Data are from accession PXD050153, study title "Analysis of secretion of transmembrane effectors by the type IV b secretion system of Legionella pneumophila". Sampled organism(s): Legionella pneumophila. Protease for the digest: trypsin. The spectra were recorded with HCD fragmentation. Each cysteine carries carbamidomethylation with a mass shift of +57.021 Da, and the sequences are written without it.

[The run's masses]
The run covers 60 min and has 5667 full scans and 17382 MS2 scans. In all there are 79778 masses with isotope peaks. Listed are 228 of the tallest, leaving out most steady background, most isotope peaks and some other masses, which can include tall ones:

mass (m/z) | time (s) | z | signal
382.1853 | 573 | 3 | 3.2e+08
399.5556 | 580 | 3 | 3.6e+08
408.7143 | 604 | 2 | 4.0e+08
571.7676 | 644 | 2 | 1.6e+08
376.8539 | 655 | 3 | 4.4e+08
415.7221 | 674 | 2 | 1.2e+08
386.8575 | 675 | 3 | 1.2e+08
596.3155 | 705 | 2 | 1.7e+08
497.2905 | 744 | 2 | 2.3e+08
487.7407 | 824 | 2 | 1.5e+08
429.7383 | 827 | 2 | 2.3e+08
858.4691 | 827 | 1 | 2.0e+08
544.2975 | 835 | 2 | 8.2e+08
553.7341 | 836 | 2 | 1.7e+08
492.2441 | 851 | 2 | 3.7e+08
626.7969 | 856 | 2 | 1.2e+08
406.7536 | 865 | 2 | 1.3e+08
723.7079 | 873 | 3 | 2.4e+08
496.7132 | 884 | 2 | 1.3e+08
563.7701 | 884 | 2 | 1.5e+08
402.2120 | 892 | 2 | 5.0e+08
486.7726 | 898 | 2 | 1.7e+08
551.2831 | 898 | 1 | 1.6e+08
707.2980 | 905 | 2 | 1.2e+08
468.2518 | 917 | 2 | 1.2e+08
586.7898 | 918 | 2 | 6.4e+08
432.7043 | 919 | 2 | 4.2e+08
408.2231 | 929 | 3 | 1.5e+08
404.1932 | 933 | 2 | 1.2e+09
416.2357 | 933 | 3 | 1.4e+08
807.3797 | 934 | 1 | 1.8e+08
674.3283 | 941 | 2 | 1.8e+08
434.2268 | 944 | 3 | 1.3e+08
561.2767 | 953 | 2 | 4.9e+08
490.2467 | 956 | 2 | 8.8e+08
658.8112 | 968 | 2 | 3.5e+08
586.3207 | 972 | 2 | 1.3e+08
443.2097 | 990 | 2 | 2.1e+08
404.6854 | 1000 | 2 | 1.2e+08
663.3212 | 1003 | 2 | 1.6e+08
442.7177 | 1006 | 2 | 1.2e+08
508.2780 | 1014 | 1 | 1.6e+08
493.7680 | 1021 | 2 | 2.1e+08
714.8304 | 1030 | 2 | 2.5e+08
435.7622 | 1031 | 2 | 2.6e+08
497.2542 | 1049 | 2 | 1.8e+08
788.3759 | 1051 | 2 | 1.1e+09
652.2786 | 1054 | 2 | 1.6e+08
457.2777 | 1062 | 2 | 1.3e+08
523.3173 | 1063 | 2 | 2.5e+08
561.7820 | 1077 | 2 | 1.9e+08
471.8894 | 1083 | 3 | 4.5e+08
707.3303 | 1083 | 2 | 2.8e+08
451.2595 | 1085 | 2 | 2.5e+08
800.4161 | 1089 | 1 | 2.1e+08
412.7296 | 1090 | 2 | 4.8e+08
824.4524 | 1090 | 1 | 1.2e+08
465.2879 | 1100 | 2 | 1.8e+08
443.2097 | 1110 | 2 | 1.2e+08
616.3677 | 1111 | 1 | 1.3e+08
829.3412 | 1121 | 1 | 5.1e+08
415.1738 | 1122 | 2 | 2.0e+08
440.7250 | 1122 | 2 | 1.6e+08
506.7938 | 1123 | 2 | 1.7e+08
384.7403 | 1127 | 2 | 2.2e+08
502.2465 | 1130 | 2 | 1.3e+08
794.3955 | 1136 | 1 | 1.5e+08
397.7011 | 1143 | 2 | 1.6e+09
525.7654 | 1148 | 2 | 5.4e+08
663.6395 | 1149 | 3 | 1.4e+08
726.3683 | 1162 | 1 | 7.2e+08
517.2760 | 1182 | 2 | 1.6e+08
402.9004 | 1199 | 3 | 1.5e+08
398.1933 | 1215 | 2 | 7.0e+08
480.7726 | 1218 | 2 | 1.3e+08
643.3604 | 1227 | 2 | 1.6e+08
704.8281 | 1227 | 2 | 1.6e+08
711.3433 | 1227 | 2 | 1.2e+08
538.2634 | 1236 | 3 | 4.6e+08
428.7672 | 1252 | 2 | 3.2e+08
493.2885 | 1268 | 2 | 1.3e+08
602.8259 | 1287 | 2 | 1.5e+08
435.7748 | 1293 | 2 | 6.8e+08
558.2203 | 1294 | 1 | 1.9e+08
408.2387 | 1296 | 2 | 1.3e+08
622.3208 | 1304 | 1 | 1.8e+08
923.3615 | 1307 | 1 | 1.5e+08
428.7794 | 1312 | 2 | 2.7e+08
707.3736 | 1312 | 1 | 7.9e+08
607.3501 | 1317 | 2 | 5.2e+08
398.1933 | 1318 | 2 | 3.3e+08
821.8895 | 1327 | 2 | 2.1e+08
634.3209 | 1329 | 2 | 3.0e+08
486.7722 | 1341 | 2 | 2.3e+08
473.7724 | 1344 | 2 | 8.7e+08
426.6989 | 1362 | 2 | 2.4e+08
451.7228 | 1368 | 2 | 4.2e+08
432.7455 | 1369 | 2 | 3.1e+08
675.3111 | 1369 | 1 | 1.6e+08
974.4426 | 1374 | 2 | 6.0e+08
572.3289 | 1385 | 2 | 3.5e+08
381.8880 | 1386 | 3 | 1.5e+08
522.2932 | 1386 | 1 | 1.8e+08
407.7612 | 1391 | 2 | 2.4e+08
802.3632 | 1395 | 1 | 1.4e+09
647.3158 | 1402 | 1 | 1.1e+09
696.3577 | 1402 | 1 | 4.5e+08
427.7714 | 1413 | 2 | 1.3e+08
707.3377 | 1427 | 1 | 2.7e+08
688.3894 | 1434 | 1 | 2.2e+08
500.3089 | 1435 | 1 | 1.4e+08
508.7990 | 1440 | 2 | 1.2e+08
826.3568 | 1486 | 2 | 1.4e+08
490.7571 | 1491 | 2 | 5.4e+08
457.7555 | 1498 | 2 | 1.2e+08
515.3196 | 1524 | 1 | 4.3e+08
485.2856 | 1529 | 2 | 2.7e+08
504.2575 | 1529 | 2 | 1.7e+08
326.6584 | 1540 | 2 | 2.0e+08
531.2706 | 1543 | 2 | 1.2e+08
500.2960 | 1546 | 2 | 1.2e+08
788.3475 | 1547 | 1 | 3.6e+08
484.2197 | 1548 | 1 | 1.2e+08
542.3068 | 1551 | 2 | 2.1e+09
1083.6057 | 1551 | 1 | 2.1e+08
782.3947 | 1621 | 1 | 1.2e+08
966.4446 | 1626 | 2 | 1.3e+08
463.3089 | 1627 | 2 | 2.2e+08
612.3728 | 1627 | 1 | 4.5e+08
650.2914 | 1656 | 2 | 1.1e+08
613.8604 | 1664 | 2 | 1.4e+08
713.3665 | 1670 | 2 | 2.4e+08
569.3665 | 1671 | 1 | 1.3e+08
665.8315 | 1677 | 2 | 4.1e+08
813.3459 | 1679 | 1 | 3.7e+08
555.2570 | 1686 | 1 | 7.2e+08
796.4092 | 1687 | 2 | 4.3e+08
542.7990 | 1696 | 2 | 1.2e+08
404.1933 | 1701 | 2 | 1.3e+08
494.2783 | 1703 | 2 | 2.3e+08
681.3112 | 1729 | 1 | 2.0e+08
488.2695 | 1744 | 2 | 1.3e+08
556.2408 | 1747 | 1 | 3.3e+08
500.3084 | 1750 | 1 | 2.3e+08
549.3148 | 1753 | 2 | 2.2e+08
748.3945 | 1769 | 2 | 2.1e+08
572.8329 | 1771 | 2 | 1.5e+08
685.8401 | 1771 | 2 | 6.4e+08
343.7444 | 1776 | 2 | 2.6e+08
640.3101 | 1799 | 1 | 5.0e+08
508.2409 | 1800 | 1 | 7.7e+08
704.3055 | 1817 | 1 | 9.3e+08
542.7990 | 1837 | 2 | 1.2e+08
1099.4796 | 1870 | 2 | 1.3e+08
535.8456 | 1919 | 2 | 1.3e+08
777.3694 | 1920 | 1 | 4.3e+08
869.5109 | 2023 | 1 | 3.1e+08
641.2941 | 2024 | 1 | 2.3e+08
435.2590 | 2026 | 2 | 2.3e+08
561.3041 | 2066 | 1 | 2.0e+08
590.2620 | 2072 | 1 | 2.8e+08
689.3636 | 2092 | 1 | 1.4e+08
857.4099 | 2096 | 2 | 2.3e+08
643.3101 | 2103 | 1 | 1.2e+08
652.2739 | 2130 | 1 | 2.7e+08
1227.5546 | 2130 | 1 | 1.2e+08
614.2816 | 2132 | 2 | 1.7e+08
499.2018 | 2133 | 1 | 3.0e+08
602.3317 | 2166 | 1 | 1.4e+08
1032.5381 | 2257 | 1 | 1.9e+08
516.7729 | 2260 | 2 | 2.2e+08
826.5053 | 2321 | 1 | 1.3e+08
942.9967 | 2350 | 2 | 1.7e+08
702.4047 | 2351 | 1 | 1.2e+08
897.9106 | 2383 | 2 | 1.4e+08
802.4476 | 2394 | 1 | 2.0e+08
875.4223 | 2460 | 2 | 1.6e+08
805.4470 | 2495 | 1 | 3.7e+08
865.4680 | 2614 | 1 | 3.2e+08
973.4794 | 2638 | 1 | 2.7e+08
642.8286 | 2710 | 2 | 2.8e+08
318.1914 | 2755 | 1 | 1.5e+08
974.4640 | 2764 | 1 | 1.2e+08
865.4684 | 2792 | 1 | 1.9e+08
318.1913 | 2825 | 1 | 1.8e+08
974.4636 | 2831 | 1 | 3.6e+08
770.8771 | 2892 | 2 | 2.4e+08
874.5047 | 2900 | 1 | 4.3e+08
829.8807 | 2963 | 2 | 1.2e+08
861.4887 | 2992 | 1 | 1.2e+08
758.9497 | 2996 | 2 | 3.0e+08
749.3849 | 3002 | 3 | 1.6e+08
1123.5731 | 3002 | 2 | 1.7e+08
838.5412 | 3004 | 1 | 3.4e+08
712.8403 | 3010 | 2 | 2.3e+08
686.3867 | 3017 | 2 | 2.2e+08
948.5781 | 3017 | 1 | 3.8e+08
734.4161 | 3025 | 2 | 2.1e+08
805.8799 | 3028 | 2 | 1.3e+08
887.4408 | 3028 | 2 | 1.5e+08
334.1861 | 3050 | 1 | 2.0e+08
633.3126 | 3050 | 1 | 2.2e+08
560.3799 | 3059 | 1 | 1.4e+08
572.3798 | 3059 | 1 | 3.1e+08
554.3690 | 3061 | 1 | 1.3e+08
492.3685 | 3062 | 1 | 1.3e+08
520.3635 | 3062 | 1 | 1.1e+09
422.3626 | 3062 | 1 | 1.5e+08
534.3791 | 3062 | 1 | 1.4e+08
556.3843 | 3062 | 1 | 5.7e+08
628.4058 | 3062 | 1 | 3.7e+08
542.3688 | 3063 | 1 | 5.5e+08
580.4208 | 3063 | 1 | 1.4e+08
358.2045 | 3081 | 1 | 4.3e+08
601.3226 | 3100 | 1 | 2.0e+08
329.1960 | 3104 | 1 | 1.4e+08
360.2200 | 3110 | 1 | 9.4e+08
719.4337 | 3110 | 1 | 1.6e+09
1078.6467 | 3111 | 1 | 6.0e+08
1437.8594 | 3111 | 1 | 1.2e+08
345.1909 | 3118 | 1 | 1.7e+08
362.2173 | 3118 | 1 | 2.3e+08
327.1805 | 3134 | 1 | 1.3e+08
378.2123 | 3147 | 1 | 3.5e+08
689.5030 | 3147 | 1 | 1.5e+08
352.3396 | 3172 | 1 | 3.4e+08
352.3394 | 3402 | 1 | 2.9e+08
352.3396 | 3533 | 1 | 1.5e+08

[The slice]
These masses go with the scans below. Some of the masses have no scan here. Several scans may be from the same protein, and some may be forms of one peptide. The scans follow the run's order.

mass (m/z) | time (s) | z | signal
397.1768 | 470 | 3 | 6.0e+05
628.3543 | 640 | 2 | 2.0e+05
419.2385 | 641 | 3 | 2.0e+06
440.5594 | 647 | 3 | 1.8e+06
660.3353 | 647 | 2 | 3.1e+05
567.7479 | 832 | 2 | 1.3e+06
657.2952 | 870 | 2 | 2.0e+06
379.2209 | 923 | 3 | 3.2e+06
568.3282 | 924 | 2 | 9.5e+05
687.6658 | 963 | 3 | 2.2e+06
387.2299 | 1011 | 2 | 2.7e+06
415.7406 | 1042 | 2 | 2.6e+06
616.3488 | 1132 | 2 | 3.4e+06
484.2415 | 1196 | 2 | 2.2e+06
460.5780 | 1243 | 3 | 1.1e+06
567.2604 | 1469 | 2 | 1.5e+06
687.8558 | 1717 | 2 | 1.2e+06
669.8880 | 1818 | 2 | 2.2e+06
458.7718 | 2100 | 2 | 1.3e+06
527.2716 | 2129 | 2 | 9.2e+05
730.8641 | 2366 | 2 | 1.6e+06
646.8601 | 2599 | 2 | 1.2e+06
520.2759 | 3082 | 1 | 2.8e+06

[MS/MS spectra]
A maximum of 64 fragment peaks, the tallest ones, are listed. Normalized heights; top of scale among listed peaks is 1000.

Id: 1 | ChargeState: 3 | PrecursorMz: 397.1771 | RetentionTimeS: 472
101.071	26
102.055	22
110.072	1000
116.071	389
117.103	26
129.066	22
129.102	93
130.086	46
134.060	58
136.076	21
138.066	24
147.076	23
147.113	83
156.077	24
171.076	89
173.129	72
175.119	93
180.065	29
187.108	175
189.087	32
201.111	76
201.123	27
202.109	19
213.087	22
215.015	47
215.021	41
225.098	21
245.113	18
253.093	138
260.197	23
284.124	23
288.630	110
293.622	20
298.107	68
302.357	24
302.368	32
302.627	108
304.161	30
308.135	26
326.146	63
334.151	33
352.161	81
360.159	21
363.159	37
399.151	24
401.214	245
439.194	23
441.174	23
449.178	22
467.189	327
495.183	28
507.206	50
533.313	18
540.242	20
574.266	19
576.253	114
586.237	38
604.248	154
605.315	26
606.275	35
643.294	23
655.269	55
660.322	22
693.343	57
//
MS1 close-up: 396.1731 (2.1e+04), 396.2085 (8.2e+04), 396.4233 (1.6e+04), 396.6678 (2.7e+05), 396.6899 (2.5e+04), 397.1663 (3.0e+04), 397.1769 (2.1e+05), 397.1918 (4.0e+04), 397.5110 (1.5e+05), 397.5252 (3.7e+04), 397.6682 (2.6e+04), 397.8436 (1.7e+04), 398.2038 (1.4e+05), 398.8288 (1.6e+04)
Peaks accounted for: -
Shortlist: not identified

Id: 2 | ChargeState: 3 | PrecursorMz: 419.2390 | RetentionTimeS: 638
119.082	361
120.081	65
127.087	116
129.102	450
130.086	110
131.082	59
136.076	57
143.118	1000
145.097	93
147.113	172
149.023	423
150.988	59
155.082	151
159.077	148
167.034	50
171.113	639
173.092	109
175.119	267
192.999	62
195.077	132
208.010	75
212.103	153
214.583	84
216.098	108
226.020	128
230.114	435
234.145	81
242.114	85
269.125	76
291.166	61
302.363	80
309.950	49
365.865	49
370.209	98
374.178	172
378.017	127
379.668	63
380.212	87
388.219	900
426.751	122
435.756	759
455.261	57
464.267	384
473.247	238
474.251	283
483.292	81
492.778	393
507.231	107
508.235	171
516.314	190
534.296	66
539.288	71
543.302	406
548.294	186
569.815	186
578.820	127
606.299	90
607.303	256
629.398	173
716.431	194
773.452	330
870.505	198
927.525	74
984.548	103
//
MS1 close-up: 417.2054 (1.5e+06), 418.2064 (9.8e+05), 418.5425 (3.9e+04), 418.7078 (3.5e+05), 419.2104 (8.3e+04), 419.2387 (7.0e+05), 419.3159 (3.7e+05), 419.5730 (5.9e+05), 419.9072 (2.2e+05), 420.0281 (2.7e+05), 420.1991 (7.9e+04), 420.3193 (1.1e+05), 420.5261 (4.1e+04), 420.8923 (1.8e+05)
Peaks accounted for: 147.113 [y(1)], 234.145 [y(2)], 291.166 [y(3)], 388.219 [y(4)], 516.314 [y(5)], 629.398 [y(6)], 716.431 [y(7)], 773.452 [y(8)], 870.505 [y(9)], 435.756 [y(9)²⁺], 927.525 [y(10)], 464.267 [y(10)²⁺], 984.548 [y(11)], 492.778 [y(11)²⁺], 543.302 [y(12)²⁺], 578.820 [y(13)²⁺], 171.113 [b(2)], 129.102 [y(1)-H2O], 130.086 [y(1)-NH3], 370.209 [y(4)-H2O], 426.751 [y(9)-H2O²⁺], 455.261 [y(10)-H2O²⁺], 534.296 [y(12)-H2O²⁺], 569.815 [y(13)-H2O²⁺], 143.118 [a(2)], 127.087 [int(GP-CO)], 131.082 [int(TG-CO)], 145.097 [int(AT-CO)], 155.082 [int(GP)], 159.077 [int(TG)], 173.092 [int(AT)], 212.103 [int(GGP)], 216.098 [int(TGG)], 230.114 [int(ATG)], 242.114 [int(PGS)], 269.125 [int(GGPG)], 483.292 [int(PGSLK)]
Shortlist:
1. VATGGPGSLKPGSK (prob. 0.99)
Protein: DNA-directed RNA polymerase subunit beta (rpoB, Q5ZYQ0)

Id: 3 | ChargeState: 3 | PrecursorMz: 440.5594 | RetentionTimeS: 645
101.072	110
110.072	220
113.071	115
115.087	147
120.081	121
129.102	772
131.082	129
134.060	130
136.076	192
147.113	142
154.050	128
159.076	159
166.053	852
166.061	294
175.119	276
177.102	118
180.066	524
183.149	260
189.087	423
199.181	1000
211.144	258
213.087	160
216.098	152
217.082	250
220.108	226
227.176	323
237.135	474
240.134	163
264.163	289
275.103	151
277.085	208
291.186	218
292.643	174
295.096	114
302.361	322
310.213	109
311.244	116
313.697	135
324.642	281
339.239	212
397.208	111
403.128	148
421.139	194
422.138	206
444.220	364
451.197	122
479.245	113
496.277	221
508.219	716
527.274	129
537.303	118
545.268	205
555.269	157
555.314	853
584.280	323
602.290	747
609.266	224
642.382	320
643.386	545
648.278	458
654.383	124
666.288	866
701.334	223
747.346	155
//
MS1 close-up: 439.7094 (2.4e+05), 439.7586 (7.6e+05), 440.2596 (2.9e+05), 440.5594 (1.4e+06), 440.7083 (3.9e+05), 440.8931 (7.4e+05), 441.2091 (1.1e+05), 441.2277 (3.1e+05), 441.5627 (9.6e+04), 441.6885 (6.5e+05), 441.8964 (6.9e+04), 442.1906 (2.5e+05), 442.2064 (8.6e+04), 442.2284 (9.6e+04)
Peaks accounted for: 175.119 [y(1)], 451.197 [y(3)], 508.219 [y(4)], 609.266 [y(5)], 666.288 [y(6)], 217.082 [b(2)], 555.314 [b(5)], 654.383 [b(6)], 444.220 [y(4)-CH4SO], 545.268 [y(5)-CH4SO], 602.290 [y(6)-CH4SO], 648.278 [y(6)-H2O], 324.642 [y(6)-H2O²⁺], 747.346 [y(7)-H2O], 479.245 [y(9)-H2O²⁺], 537.303 [b(5)-H2O], 189.087 [a(2)], 216.098 [int(GTG)], 310.213 [int(PLV)], 339.239 [int(KPL)]
Shortlist:
1. SEKPLVGTGM[Oxidation]ER (prob. 0.99)
Protein: DNA-directed RNA polymerase subunit beta (rpoB, Q5ZYQ0)

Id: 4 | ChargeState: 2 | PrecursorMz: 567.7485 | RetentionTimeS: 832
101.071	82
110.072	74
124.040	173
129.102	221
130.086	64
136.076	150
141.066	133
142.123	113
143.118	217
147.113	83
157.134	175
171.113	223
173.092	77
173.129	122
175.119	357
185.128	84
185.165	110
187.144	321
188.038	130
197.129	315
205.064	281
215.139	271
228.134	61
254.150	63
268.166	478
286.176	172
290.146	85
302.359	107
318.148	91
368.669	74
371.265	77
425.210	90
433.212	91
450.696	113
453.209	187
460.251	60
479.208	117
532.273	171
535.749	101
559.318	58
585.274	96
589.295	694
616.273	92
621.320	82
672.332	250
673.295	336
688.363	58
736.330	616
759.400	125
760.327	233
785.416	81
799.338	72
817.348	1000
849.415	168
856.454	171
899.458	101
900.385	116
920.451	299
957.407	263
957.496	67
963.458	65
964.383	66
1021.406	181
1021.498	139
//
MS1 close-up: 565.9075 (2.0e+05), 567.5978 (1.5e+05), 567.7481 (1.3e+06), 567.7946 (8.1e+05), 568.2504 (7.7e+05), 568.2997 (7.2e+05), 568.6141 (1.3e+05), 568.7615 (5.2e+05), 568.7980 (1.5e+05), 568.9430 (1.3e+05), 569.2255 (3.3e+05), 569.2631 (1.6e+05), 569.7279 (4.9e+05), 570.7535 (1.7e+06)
Peaks accounted for: 175.119 [y(1)], 290.146 [y(2)], 453.209 [y(3)], 616.273 [y(4)], 673.295 [y(5)], 760.327 [y(6)], 817.348 [y(7)], 964.383 [y(8)], 1021.406 [y(9)], 171.113 [b(2)], 318.148 [b(3)], 799.338 [y(7)-H2O], 900.385 [y(8)-CH4SO], 957.407 [y(9)-CH4SO], 254.150 [b(3)-CH4SO], 143.118 [a(2)], 535.749 [prec-CH4SO²⁺], 136.076 [Y immonium]
Shortlist:
1. LGM[Oxidation]GSGYYDR (prob. 0.99)
Protein: 5-formyltetrahydrofolate cyclo-ligase (JBJ86_12740, A0AAN5PKX3)
Further peaks fit a co-eluting peptide: ITAIM[Oxidation]GPSGSGK, 2+, precursor 567.79. Ions: 147.113 [y(1)], 215.139 [b(2)], 286.176 [b(3)], 532.273 [y(6)], 589.295 [y(7)], 736.330 [y(8)], 849.415 [y(9)], 920.451 [y(10)], 1021.498 [y(11)]

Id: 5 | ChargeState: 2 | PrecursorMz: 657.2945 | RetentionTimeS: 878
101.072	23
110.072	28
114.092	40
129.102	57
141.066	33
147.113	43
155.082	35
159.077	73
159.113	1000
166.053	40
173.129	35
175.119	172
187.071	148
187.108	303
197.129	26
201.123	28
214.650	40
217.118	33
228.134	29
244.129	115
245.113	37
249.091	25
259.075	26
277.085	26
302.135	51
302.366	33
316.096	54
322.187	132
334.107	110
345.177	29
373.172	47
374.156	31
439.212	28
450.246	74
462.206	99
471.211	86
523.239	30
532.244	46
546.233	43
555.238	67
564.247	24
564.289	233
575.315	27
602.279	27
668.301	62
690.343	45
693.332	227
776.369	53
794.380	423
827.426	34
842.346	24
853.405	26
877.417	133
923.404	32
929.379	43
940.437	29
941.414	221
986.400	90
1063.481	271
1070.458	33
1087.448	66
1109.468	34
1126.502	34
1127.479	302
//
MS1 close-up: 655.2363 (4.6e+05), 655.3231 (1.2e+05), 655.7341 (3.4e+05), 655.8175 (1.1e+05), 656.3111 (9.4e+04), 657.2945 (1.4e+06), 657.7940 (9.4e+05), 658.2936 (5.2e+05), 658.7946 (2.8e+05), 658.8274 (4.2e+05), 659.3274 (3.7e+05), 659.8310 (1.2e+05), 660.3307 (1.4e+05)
Peaks accounted for: 175.119 [y(1)], 322.187 [y(2)], 450.246 [y(3)], 564.289 [y(4)], 693.332 [y(5)], 794.380 [y(6)], 941.414 [y(7)], 471.211 [y(7)²⁺], 1070.458 [y(8)], 1127.479 [y(9)], 564.247 [y(9)²⁺], 187.108 [b(2)], 244.129 [b(3)], 373.172 [b(4)], 776.369 [y(6)-H2O], 877.417 [y(7)-CH4SO], 923.404 [y(7)-H2O], 439.212 [y(7)-CH4SO²⁺], 462.206 [y(7)-H2O²⁺], 1063.481 [y(9)-CH4SO], 1109.468 [y(9)-H2O], 532.244 [y(9)-CH4SO²⁺], 555.238 [y(9)-H2O²⁺], 159.113 [a(2)], 345.177 [a(4)], 159.077 [int(GE-CO)], 187.071 [int(GE)], 249.091 [int(M[Oxidation]T)], 259.075 [int(EM[Oxidation]-H2O)], 277.085 [int(EM[Oxidation])], 316.096 [int(GEM[Oxidation]-H2O)], 334.107 [int(GEM[Oxidation])], 101.072 [Q immonium]
Shortlist:
1. SVGEM[Oxidation]TENQFR (prob. 0.99)
Protein: DNA-directed RNA polymerase subunit beta (rpoB, Q5ZYQ0)

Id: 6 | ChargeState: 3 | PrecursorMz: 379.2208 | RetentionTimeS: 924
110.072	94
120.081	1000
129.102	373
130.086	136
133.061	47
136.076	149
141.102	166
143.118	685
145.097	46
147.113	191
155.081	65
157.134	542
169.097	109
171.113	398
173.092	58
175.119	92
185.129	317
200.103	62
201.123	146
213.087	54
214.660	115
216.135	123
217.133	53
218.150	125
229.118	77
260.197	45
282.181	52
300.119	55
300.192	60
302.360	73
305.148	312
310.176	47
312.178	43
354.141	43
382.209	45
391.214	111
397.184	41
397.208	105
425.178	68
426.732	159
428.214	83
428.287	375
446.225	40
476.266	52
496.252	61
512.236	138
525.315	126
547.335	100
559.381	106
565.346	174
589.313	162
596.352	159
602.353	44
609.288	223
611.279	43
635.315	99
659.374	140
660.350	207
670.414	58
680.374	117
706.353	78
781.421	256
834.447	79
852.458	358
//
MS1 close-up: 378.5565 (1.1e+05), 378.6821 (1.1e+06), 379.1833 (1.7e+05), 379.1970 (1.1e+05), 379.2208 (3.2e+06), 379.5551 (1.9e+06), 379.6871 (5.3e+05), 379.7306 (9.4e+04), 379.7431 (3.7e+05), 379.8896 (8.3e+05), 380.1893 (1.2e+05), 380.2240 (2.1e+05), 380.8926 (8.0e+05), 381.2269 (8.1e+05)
Peaks accounted for: 147.113 [y(1)], 218.150 [y(2)], 428.287 [y(4)], 565.346 [y(5)], 680.374 [y(6)], 781.421 [y(7)], 391.214 [y(7)²⁺], 852.458 [y(8)], 426.732 [y(8)²⁺], 476.266 [y(9)²⁺], 185.129 [b(2)], 129.102 [y(1)-H2O], 130.086 [y(1)-NH3], 201.123 [y(2)-NH3], 382.209 [y(7)-H2O²⁺], 834.447 [y(8)-H2O], 157.134 [a(2)], 282.181 [int(PLA)], 354.141 [int(TDH)], 425.178 [int(ATDH)], 110.072 [H immonium]
Shortlist:
1. LAVATDHPLAK (prob. 0.99)
Protein: Leucine--tRNA ligase (leuS, Q5ZVU2)

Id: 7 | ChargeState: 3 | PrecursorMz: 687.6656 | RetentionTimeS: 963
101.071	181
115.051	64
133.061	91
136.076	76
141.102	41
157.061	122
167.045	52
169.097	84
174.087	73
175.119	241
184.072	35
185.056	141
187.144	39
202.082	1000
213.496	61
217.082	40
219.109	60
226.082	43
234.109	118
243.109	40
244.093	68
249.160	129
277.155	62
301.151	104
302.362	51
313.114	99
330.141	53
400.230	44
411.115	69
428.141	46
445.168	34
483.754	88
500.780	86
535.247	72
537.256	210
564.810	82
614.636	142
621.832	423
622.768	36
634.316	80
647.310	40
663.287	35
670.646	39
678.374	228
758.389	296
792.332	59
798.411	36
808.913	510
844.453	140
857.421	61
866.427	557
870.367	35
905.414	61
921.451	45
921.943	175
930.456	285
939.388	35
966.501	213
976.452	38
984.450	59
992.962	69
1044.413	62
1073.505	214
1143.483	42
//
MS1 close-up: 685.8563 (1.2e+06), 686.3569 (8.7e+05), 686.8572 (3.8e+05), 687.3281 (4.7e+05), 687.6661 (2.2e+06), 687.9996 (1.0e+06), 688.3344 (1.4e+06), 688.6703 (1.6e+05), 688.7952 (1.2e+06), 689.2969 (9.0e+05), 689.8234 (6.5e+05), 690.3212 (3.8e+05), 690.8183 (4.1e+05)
Peaks accounted for: 175.119 [y(1)], 174.087 [y(3)²⁺], 535.247 [y(5)], 634.316 [y(6)], 844.453 [y(8)], 500.780 [y(9)²⁺], 564.810 [y(10)²⁺], 621.832 [y(11)²⁺], 678.374 [y(12)²⁺], 758.389 [y(13)²⁺], 808.913 [y(14)²⁺], 866.427 [y(15)²⁺], 930.456 [y(16)²⁺], 202.082 [b(2)], 330.141 [b(3)], 445.168 [b(4)], 857.421 [y(15)-H2O²⁺], 921.451 [y(16)-H2O²⁺], 921.943 [y(16)-NH3²⁺], 184.072 [b(2)-H2O], 185.056 [b(2)-NH3], 313.114 [b(3)-NH3], 428.141 [b(4)-NH3], 1044.413 [b(9)-NH3], 217.082 [int(DT)], 243.109 [int(NQ)], 244.093 [int(QD)], 101.071 [Q immonium]
Shortlist:
1. SNQDTCINQRPIVSTGDR (prob. 0.99)
Protein: DNA-directed RNA polymerase subunit beta (rpoB, Q5ZYQ0)

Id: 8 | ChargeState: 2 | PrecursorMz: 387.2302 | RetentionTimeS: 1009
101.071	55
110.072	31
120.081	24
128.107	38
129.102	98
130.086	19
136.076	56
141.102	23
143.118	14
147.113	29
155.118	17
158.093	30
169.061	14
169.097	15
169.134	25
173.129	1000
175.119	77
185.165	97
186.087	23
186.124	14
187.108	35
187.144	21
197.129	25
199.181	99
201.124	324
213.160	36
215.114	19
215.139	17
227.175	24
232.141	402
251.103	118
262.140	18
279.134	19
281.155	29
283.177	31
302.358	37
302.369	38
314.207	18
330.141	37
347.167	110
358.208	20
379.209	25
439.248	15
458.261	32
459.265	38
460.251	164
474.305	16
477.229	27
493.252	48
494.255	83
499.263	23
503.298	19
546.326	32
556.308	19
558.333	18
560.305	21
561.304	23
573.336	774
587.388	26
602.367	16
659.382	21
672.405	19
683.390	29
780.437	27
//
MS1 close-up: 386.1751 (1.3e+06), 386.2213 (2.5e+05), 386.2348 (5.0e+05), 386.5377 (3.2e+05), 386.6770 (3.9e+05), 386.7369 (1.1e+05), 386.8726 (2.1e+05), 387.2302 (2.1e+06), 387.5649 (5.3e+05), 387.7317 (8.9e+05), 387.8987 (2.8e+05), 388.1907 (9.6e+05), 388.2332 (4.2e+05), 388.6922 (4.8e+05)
Peaks accounted for: 175.119 [y(1)], 232.141 [y(2)], 347.167 [y(3)], 460.251 [y(4)], 573.336 [y(5)], 672.405 [y(6)], 201.124 [b(2)], 314.207 [b(3)], 158.093 [y(1)-NH3], 215.114 [y(2)-NH3], 330.141 [y(3)-NH3], 556.308 [y(5)-NH3], 173.129 [a(2)], 185.165 [int(VL-CO)], 199.181 [int(LI-CO)], 213.160 [int(VL)], 227.175 [int(LI)]
Shortlist:
1. TVLIDGR (prob. 0.99)
Protein: DNA-directed RNA polymerase subunit beta (rpoB, Q5ZYQ0)

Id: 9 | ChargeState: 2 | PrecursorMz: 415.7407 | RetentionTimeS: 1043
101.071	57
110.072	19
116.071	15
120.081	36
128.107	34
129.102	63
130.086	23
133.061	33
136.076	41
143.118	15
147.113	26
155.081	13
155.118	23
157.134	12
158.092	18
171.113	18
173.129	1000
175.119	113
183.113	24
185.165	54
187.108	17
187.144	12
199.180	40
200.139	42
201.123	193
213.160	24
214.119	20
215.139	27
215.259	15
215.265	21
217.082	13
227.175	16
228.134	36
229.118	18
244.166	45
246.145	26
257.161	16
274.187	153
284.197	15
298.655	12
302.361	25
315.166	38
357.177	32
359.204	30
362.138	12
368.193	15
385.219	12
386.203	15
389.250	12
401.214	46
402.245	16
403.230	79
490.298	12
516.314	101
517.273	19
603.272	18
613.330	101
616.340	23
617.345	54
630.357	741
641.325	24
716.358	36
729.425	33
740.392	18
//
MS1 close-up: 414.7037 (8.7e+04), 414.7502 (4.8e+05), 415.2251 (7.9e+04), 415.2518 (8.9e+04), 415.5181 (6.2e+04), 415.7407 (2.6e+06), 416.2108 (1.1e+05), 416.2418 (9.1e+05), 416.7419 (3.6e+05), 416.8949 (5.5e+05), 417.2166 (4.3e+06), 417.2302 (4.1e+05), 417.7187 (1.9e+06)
Peaks accounted for: 175.119 [y(1)], 274.187 [y(2)], 403.230 [y(3)], 516.314 [y(4)], 630.357 [y(5)], 729.425 [y(6)], 201.123 [b(2)], 315.166 [b(3)], 158.092 [y(1)-NH3], 257.161 [y(2)-NH3], 385.219 [y(3)-H2O], 386.203 [y(3)-NH3], 613.330 [y(5)-NH3], 183.113 [b(2)-H2O], 173.129 [a(2)], 200.139 [int(NI-CO)], 214.119 [int(VN)], 228.134 [int(NI)], 229.118 [int(EV)], 357.177 [int(NIE)]
Shortlist:
1. TVNIEVR (prob. 0.95)
Protein: Translation initiation factor IF-2 (infB, Q5ZRV4)

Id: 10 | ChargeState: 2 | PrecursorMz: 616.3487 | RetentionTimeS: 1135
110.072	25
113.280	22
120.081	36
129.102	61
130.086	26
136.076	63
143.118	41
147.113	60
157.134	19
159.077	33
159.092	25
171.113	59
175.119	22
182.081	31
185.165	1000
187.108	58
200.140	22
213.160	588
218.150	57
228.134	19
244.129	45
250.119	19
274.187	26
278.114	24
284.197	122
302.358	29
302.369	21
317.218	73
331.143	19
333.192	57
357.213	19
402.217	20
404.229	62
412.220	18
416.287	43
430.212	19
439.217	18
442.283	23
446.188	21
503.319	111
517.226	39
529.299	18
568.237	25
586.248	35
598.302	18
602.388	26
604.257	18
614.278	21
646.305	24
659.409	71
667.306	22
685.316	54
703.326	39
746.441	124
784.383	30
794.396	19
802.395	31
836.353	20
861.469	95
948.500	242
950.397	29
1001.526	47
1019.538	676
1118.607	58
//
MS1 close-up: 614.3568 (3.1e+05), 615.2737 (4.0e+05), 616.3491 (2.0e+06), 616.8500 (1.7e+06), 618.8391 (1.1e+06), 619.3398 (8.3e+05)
Peaks accounted for: 147.113 [y(1)], 218.150 [y(2)], 317.218 [y(3)], 416.287 [y(4)], 503.319 [y(5)], 602.388 [y(6)], 659.409 [y(7)], 746.441 [y(8)], 861.469 [y(9)], 948.500 [y(10)], 1019.538 [y(11)], 1118.607 [y(12)], 213.160 [b(2)], 284.197 [b(3)], 129.102 [y(1)-H2O], 130.086 [y(1)-NH3], 200.140 [y(2)-H2O], 1001.526 [y(11)-H2O], 185.165 [a(2)], 143.118 [int(VA-CO)], 159.077 [int(AS)], 171.113 [int(VA)], 187.108 [int(VS)], 244.129 [int(SGV)], 357.213 [int(SVVA)]
Shortlist:
1. IVASDSGVSVVAK (prob. 0.99)
Protein: DNA-directed RNA polymerase subunit beta (rpoB, Q5ZYQ0)

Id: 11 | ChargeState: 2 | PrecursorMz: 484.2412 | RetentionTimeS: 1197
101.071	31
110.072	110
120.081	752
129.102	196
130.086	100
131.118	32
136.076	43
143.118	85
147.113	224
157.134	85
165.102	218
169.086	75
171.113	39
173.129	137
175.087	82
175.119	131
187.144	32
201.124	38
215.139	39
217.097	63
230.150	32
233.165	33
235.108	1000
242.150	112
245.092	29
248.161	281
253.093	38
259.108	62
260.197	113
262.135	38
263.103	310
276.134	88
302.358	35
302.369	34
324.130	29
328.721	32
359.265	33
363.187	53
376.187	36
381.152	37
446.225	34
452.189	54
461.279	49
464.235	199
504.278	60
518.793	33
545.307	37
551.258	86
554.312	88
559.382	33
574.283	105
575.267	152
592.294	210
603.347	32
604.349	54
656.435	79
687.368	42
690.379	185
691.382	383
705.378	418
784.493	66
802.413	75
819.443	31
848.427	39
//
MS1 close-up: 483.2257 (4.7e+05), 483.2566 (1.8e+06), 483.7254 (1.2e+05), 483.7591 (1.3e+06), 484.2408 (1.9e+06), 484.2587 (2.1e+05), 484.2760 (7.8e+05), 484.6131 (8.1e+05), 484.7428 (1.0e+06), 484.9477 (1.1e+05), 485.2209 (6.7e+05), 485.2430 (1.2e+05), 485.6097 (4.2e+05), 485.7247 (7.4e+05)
Peaks accounted for: 147.113 [y(1)], 248.161 [y(2)], 363.187 [y(3)], 464.235 [y(4)], 592.294 [y(5)], 705.378 [y(6)], 263.103 [b(2)], 376.187 [b(3)], 129.102 [y(1)-H2O], 130.086 [y(1)-NH3], 230.150 [y(2)-H2O], 446.225 [y(4)-H2O], 574.283 [y(5)-H2O], 575.267 [y(5)-NH3], 687.368 [y(6)-H2O], 245.092 [b(2)-H2O], 235.108 [a(2)], 242.150 [int(LQ)], 101.071 [Q immonium], 120.081 [F immonium]
Shortlist:
1. DFLQTDTK (prob. 0.99)
Protein: DNA-directed RNA polymerase subunit beta (rpoB, Q5ZYQ0)

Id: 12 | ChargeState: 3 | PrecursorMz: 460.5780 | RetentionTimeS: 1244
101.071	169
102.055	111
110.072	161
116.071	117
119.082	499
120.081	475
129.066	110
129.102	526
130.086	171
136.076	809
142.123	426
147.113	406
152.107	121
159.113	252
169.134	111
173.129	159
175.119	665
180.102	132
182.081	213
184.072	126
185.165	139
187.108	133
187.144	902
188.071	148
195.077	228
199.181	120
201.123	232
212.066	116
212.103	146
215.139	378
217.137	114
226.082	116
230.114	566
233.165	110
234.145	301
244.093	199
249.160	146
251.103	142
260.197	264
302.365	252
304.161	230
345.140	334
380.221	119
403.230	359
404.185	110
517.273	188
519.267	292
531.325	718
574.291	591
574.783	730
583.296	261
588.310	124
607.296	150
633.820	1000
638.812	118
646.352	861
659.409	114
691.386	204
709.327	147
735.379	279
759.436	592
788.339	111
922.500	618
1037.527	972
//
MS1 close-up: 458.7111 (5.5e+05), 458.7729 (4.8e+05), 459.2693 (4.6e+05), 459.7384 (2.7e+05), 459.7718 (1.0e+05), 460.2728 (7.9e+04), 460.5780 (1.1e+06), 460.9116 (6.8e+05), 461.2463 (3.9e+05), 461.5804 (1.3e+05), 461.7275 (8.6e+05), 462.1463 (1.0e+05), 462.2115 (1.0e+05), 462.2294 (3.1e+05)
Peaks accounted for: 175.119 [y(1)], 304.161 [y(2)], 403.230 [y(3)], 531.325 [y(4)], 646.352 [y(5)], 759.436 [y(6)], 380.221 [y(6)²⁺], 922.500 [y(7)], 1037.527 [y(8)], 519.267 [y(8)²⁺], 583.296 [y(9)²⁺], 633.820 [y(10)²⁺], 215.139 [b(2)], 574.291 [y(9)-H2O²⁺], 574.783 [y(9)-NH3²⁺], 187.144 [a(2)], 212.103 [int(TQ-H2O)], 230.114 [int(TQ)], 244.093 [int(QD)], 345.140 [int(TQD)], 101.071 [Q immonium], 102.055 [E immonium], 136.076 [Y immonium]
Shortlist:
1. ITQDYLDKVER (prob. 0.99)
Protein: DNA-directed RNA polymerase subunit beta (rpoB, Q5ZYQ0)

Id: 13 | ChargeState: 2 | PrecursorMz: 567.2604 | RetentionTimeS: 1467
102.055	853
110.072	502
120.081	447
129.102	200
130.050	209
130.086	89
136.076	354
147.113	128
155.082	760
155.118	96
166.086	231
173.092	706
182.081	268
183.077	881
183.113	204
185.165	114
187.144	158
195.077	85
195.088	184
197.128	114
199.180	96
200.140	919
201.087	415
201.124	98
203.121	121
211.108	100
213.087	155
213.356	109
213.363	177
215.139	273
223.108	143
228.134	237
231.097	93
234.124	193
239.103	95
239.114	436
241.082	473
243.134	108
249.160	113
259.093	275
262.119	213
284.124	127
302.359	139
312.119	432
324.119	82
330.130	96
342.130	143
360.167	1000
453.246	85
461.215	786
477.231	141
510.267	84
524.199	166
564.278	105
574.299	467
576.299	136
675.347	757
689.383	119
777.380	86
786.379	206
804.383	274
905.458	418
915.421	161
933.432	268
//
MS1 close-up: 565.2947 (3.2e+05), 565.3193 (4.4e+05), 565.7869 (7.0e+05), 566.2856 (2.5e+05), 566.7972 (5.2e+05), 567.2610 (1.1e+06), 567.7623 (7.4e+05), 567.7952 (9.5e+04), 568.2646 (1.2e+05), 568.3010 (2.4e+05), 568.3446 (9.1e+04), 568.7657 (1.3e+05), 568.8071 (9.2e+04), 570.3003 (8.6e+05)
Peaks accounted for: 166.086 [y(1)], 223.108 [y(2)], 360.167 [y(3)], 461.215 [y(4)], 574.299 [y(5)], 675.347 [y(6)], 804.383 [y(7)], 933.432 [y(8)], 201.087 [b(2)], 330.130 [b(3)], 786.379 [y(7)-H2O], 915.421 [y(8)-H2O], 183.077 [b(2)-H2O], 312.119 [b(3)-H2O], 102.055 [a(1)], 173.092 [a(2)], 187.144 [int(TL-CO)], 195.088 [int(HG)], 197.128 [int(TL-H2O)], 213.087 [int(ET-H2O)], 215.139 [int(TL)], 231.097 [int(ET)], 239.114 [int(TH)], 241.082 [int(EE-H2O)], 259.093 [int(EE)], 453.246 [int(TLTH)], 110.072 [H immonium], 120.081 [F immonium]
Shortlist:
1. EAEETLTHGF (prob. 0.99)
Protein: Translation initiation factor IF-2 (infB, Q5ZRV4)

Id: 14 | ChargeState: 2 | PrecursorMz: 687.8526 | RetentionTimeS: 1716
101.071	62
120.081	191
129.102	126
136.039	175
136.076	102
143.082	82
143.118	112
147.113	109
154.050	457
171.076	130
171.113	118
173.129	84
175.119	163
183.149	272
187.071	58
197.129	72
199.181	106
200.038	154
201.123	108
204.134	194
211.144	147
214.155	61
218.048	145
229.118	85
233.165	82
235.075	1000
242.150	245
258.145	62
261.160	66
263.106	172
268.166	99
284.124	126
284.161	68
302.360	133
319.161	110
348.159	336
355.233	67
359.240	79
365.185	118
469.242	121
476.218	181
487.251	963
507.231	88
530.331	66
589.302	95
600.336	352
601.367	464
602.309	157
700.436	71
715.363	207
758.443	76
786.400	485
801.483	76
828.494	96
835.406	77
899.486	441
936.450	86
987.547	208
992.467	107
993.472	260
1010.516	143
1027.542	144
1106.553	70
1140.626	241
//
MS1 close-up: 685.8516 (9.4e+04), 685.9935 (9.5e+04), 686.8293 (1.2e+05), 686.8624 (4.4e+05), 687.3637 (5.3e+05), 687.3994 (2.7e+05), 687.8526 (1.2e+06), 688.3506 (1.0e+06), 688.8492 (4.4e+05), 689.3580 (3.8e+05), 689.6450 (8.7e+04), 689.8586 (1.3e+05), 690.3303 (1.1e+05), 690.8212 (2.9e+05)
Peaks accounted for: 147.113 [y(1)], 204.134 [y(2)], 319.161 [y(3)], 487.251 [y(5)], 600.336 [y(6)], 715.363 [y(7)], 786.400 [y(8)], 899.486 [y(9)], 1027.542 [y(10)], 1140.626 [y(11)], 235.075 [b(2)], 348.159 [b(3)], 476.218 [b(4)], 589.302 [b(5)], 129.102 [y(1)-H2O], 469.242 [y(5)-H2O], 1010.516 [y(10)-NH3], 171.076 [b(2)-CH4SO], 284.161 [b(3)-CH4SO], 183.149 [int(LP-CO)], 187.071 [int(AD)], 201.123 [int(DL-CO)], 211.144 [int(LP)], 214.155 [int(LQ-CO)], 229.118 [int(DL)], 242.150 [int(LQ)], 284.124 [int(PAD)], 355.233 [int(LQL)], 101.071 [Q immonium]
Shortlist:
1. SM[Oxidation]LQLADLPADGK (prob. 0.99)
Protein: DNA-directed RNA polymerase subunit beta (rpoB, Q5ZYQ0)

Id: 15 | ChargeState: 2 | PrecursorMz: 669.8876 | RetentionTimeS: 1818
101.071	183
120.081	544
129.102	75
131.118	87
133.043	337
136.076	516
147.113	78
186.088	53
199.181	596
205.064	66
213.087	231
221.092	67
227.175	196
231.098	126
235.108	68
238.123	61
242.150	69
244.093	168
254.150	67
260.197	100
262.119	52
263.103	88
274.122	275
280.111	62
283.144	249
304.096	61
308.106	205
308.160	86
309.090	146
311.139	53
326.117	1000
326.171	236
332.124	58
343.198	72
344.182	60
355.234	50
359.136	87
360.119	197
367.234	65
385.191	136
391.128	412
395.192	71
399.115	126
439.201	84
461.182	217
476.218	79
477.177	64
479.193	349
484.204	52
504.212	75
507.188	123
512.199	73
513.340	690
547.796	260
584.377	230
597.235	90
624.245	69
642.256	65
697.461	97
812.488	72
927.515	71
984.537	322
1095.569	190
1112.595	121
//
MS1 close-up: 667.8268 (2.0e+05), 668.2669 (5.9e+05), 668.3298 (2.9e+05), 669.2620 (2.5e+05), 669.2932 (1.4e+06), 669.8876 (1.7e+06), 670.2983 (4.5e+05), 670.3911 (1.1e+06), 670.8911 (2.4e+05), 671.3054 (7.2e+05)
Peaks accounted for: 147.113 [y(1)], 260.197 [y(2)], 513.340 [y(5)], 584.377 [y(6)], 697.461 [y(7)], 812.488 [y(8)], 927.515 [y(9)], 984.537 [y(10)], 1112.595 [y(11)], 227.175 [b(2)], 355.234 [b(3)], 129.102 [y(1)-H2O], 1095.569 [y(11)-NH3], 547.796 [y(11)-H2O²⁺], 199.181 [a(2)], 254.150 [int(PGV)], 367.234 [int(PGVL)], 101.071 [Q immonium]
Shortlist:
1. IIQGDDLAPGVLK (prob. 0.99)
Protein: DNA-directed RNA polymerase subunit beta (rpoB, Q5ZYQ0)

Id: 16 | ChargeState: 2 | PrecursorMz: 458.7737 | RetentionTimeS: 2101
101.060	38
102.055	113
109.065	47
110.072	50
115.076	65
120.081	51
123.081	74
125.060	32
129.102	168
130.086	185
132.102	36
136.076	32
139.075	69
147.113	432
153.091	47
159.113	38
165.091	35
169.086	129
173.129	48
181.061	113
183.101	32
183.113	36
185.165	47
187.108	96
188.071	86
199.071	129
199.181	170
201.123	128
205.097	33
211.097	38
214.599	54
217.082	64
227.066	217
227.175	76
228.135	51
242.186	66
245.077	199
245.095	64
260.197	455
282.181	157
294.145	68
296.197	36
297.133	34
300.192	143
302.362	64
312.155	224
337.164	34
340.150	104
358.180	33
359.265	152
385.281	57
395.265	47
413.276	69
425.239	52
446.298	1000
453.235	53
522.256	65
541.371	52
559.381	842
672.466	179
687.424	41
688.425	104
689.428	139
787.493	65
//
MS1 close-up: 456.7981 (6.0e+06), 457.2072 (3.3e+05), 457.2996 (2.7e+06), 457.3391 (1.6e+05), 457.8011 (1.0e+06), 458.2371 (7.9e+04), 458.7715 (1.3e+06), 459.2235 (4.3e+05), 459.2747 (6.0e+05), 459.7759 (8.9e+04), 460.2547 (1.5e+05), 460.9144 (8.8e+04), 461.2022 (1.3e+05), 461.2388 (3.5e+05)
Peaks accounted for: 147.113 [y(1)], 260.197 [y(2)], 359.265 [y(3)], 446.298 [y(4)], 559.381 [y(5)], 672.466 [y(6)], 787.493 [y(7)], 245.077 [b(2)], 129.102 [y(1)-H2O], 130.086 [y(1)-NH3], 242.186 [y(2)-H2O], 541.371 [y(5)-H2O], 227.066 [b(2)-H2O], 340.150 [b(3)-H2O], 453.235 [b(4)-H2O], 102.055 [a(1)], 217.082 [a(2)], 159.113 [int(SV-CO)], 173.129 [int(LS-CO)], 183.113 [int(LS-H2O)], 187.108 [int(SV)], 199.181 [int(IL-CO)], 201.123 [int(LS)], 227.175 [int(IL)], 282.181 [int(LSV-H2O)], 300.192 [int(LSV)], 413.276 [int(ILSV)]
Shortlist:
1. EDILSVIK (prob. 0.99)
Protein: DNA-directed RNA polymerase subunit beta (rpoB, Q5ZYQ0)

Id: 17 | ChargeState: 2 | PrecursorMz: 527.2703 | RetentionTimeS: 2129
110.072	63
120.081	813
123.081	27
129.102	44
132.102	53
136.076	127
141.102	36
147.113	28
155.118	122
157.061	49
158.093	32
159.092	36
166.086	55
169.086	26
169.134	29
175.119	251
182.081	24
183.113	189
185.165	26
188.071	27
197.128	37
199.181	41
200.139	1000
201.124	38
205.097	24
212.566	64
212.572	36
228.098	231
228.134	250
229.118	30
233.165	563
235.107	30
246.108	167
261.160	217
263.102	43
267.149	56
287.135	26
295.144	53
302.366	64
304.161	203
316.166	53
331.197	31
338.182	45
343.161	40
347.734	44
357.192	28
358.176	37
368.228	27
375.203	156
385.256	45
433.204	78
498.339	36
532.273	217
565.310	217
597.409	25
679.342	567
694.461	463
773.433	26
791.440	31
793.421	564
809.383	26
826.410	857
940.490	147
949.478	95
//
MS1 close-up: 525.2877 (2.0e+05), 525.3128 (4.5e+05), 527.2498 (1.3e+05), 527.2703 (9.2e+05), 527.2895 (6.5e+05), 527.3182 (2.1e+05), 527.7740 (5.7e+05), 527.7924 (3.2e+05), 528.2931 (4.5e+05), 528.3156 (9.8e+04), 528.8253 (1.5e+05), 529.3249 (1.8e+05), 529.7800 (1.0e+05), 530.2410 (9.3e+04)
Peaks accounted for: 175.119 [y(1)], 304.161 [y(2)], 433.204 [y(3)], 532.273 [y(4)], 679.342 [y(5)], 826.410 [y(6)], 228.134 [b(2)], 375.203 [b(3)], 158.093 [y(1)-NH3], 287.135 [y(2)-NH3], 809.383 [y(6)-NH3], 357.192 [b(3)-H2O], 358.176 [b(3)-NH3], 200.139 [a(2)], 201.124 [int(VE-CO)], 229.118 [int(VE)], 233.165 [int(LF-CO)], 261.160 [int(LF)], 267.149 [int(FF-CO)], 295.144 [int(FF)], 120.081 [F immonium]
Shortlist:
1. NLFFVEER (prob. 0.95)
Protein: DNA-directed RNA polymerase subunit beta (rpoB, Q5ZYQ0)
Further peaks fit a co-eluting peptide: SSALPVLPLR, 2+, precursor 526.83. Ions: 246.108 [b(3)], 385.256 [y(3)], 498.339 [y(4)], 597.409 [y(5)], 694.461 [y(6)]

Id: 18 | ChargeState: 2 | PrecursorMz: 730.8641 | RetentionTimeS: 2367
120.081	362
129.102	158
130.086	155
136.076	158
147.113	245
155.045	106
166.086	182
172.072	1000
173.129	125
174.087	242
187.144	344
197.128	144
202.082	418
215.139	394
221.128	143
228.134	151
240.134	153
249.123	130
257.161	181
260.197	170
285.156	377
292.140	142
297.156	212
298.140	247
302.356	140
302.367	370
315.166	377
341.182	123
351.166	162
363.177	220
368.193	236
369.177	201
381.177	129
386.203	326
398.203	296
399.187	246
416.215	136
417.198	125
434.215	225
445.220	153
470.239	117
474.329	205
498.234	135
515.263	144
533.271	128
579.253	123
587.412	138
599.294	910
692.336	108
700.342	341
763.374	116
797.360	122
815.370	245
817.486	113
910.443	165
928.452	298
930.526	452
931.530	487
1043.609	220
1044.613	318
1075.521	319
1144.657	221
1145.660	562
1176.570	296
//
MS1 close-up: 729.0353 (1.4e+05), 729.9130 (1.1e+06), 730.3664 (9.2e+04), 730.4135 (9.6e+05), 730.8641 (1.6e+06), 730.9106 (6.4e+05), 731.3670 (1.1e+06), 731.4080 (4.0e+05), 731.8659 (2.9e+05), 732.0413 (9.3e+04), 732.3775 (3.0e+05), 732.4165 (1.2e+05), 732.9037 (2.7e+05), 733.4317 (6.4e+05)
Peaks accounted for: 166.086 [y(1)], 445.220 [y(4)], 599.294 [y(6)], 700.342 [y(7)], 815.370 [y(8)], 928.452 [y(9)], 1075.521 [y(10)], 1176.570 [y(11)], 172.072 [b(2)], 285.156 [b(3)], 386.203 [b(4)], 533.271 [b(5)], 797.360 [y(8)-H2O], 399.187 [y(8)-H2O²⁺], 910.443 [y(9)-H2O], 155.045 [b(2)-NH3], 368.193 [b(4)-H2O], 369.177 [b(4)-NH3], 515.263 [b(5)-H2O], 257.161 [a(3)], 187.144 [int(IT-CO)], 197.128 [int(IT-H2O)], 215.139 [int(IT)], 221.128 [int(TF-CO)], 228.134 [int(NI)], 249.123 [int(TF)], 292.140 [int(PGH)], 363.177 [int(PGHA)], 434.215 [int(PGHAA)], 120.081 [F immonium]
Shortlist:
1. GNITFLDTPGHAAF (prob. 0.99)
Protein: Translation initiation factor IF-2 (infB, Q5ZRV4)

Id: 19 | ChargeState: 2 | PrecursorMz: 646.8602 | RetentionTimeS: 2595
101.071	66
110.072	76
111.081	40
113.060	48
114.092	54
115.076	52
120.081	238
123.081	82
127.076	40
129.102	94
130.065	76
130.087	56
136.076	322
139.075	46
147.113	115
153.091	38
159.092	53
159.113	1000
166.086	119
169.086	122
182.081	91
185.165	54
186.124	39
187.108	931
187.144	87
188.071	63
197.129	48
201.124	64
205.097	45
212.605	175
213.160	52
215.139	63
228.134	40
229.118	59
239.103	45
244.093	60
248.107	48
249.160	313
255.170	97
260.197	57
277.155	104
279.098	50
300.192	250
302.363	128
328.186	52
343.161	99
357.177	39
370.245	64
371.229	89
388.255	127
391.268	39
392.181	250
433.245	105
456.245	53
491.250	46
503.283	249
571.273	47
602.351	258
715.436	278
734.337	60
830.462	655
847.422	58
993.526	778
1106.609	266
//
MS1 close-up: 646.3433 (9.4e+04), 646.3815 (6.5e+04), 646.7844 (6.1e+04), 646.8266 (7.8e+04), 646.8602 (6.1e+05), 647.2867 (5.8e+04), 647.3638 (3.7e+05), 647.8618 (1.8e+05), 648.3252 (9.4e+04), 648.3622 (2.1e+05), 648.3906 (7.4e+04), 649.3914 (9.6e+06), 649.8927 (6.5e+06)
Peaks accounted for: 147.113 [y(1)], 260.197 [y(2)], 388.255 [y(3)], 503.283 [y(4)], 602.351 [y(5)], 715.436 [y(6)], 830.462 [y(7)], 993.526 [y(8)], 1106.609 [y(9)], 187.108 [b(2)], 300.192 [b(3)], 129.102 [y(1)-H2O], 130.087 [y(1)-NH3], 370.245 [y(3)-H2O], 371.229 [y(3)-NH3], 159.113 [a(2)], 185.165 [int(VI-CO)], 201.124 [int(DI-CO)], 213.160 [int(VI)], 229.118 [int(DI)], 244.093 [int(DQ)], 249.160 [int(IY-CO)], 277.155 [int(IY)], 279.098 [int(YD)], 328.186 [int(DIV)], 343.161 [int(VDQ)], 357.177 [int(DQI)], 392.181 [int(IYD)], 456.245 [int(IVDQ)], 491.250 [int(VIYD)], 101.071 [Q immonium], 136.076 [Y immonium]
Shortlist:
1. SVIYDIVDQIK (prob. 0.99)
Protein: Translation initiation factor IF-2 (infB, Q5ZRV4)

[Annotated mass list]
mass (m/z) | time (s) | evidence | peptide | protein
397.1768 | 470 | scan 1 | not assigned | -
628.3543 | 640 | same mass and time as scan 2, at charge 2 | VATGGPGSLKPGSK | rpoB
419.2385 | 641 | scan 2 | VATGGPGSLKPGSK | rpoB
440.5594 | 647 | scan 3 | SEKPLVGTGM[Oxidation]ER | rpoB
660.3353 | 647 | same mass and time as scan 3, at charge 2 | SEKPLVGTGM[Oxidation]ER | rpoB
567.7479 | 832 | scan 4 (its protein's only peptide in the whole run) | LGM[Oxidation]GSGYYDR | 5-formyltetrahydrofolate cyclo-ligase (A0AAN5PKX3) (rests on one peptide)
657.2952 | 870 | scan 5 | SVGEM[Oxidation]TENQFR | rpoB
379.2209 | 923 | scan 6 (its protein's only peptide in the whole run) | LAVATDHPLAK | leuS (rests on one peptide)
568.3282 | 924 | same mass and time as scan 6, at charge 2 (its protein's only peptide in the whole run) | LAVATDHPLAK | leuS (rests on one peptide)
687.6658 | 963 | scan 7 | SNQDTCINQRPIVSTGDR | rpoB
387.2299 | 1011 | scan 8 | TVLIDGR | rpoB
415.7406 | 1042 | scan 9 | TVNIEVR | infB
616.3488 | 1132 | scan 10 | IVASDSGVSVVAK | rpoB
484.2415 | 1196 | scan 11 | DFLQTDTK | rpoB
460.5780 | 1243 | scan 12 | ITQDYLDKVER | rpoB
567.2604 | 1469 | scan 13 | EAEETLTHGF | infB
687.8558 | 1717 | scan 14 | SM[Oxidation]LQLADLPADGK | rpoB
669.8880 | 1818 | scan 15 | IIQGDDLAPGVLK | rpoB
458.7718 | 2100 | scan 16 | EDILSVIK | rpoB
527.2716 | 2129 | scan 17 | NLFFVEER | rpoB
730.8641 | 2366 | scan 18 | GNITFLDTPGHAAF | infB
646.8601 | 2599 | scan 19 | SVIYDIVDQIK | infB
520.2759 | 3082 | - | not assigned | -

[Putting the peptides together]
- Scans 2, 3, 5, 7, 8, 10, 11, 12, 14, 15, 16 and 17: 12 peptides of DNA-directed RNA polymerase subunit beta (rpoB, Q5ZYQ0). These scans cover residues 44-51, 402-409, 438-445, 470-480, 710-734, 774-791, 998-1022, 1064-1076 and 1223-1242 of its 1368 residues.
- Scans 9, 13, 18 and 19: 4 peptides of Translation initiation factor IF-2 (infB, Q5ZRV4). These scans cover residues 86-92, 269-278, 417-430 and 748-758 of its 868 residues.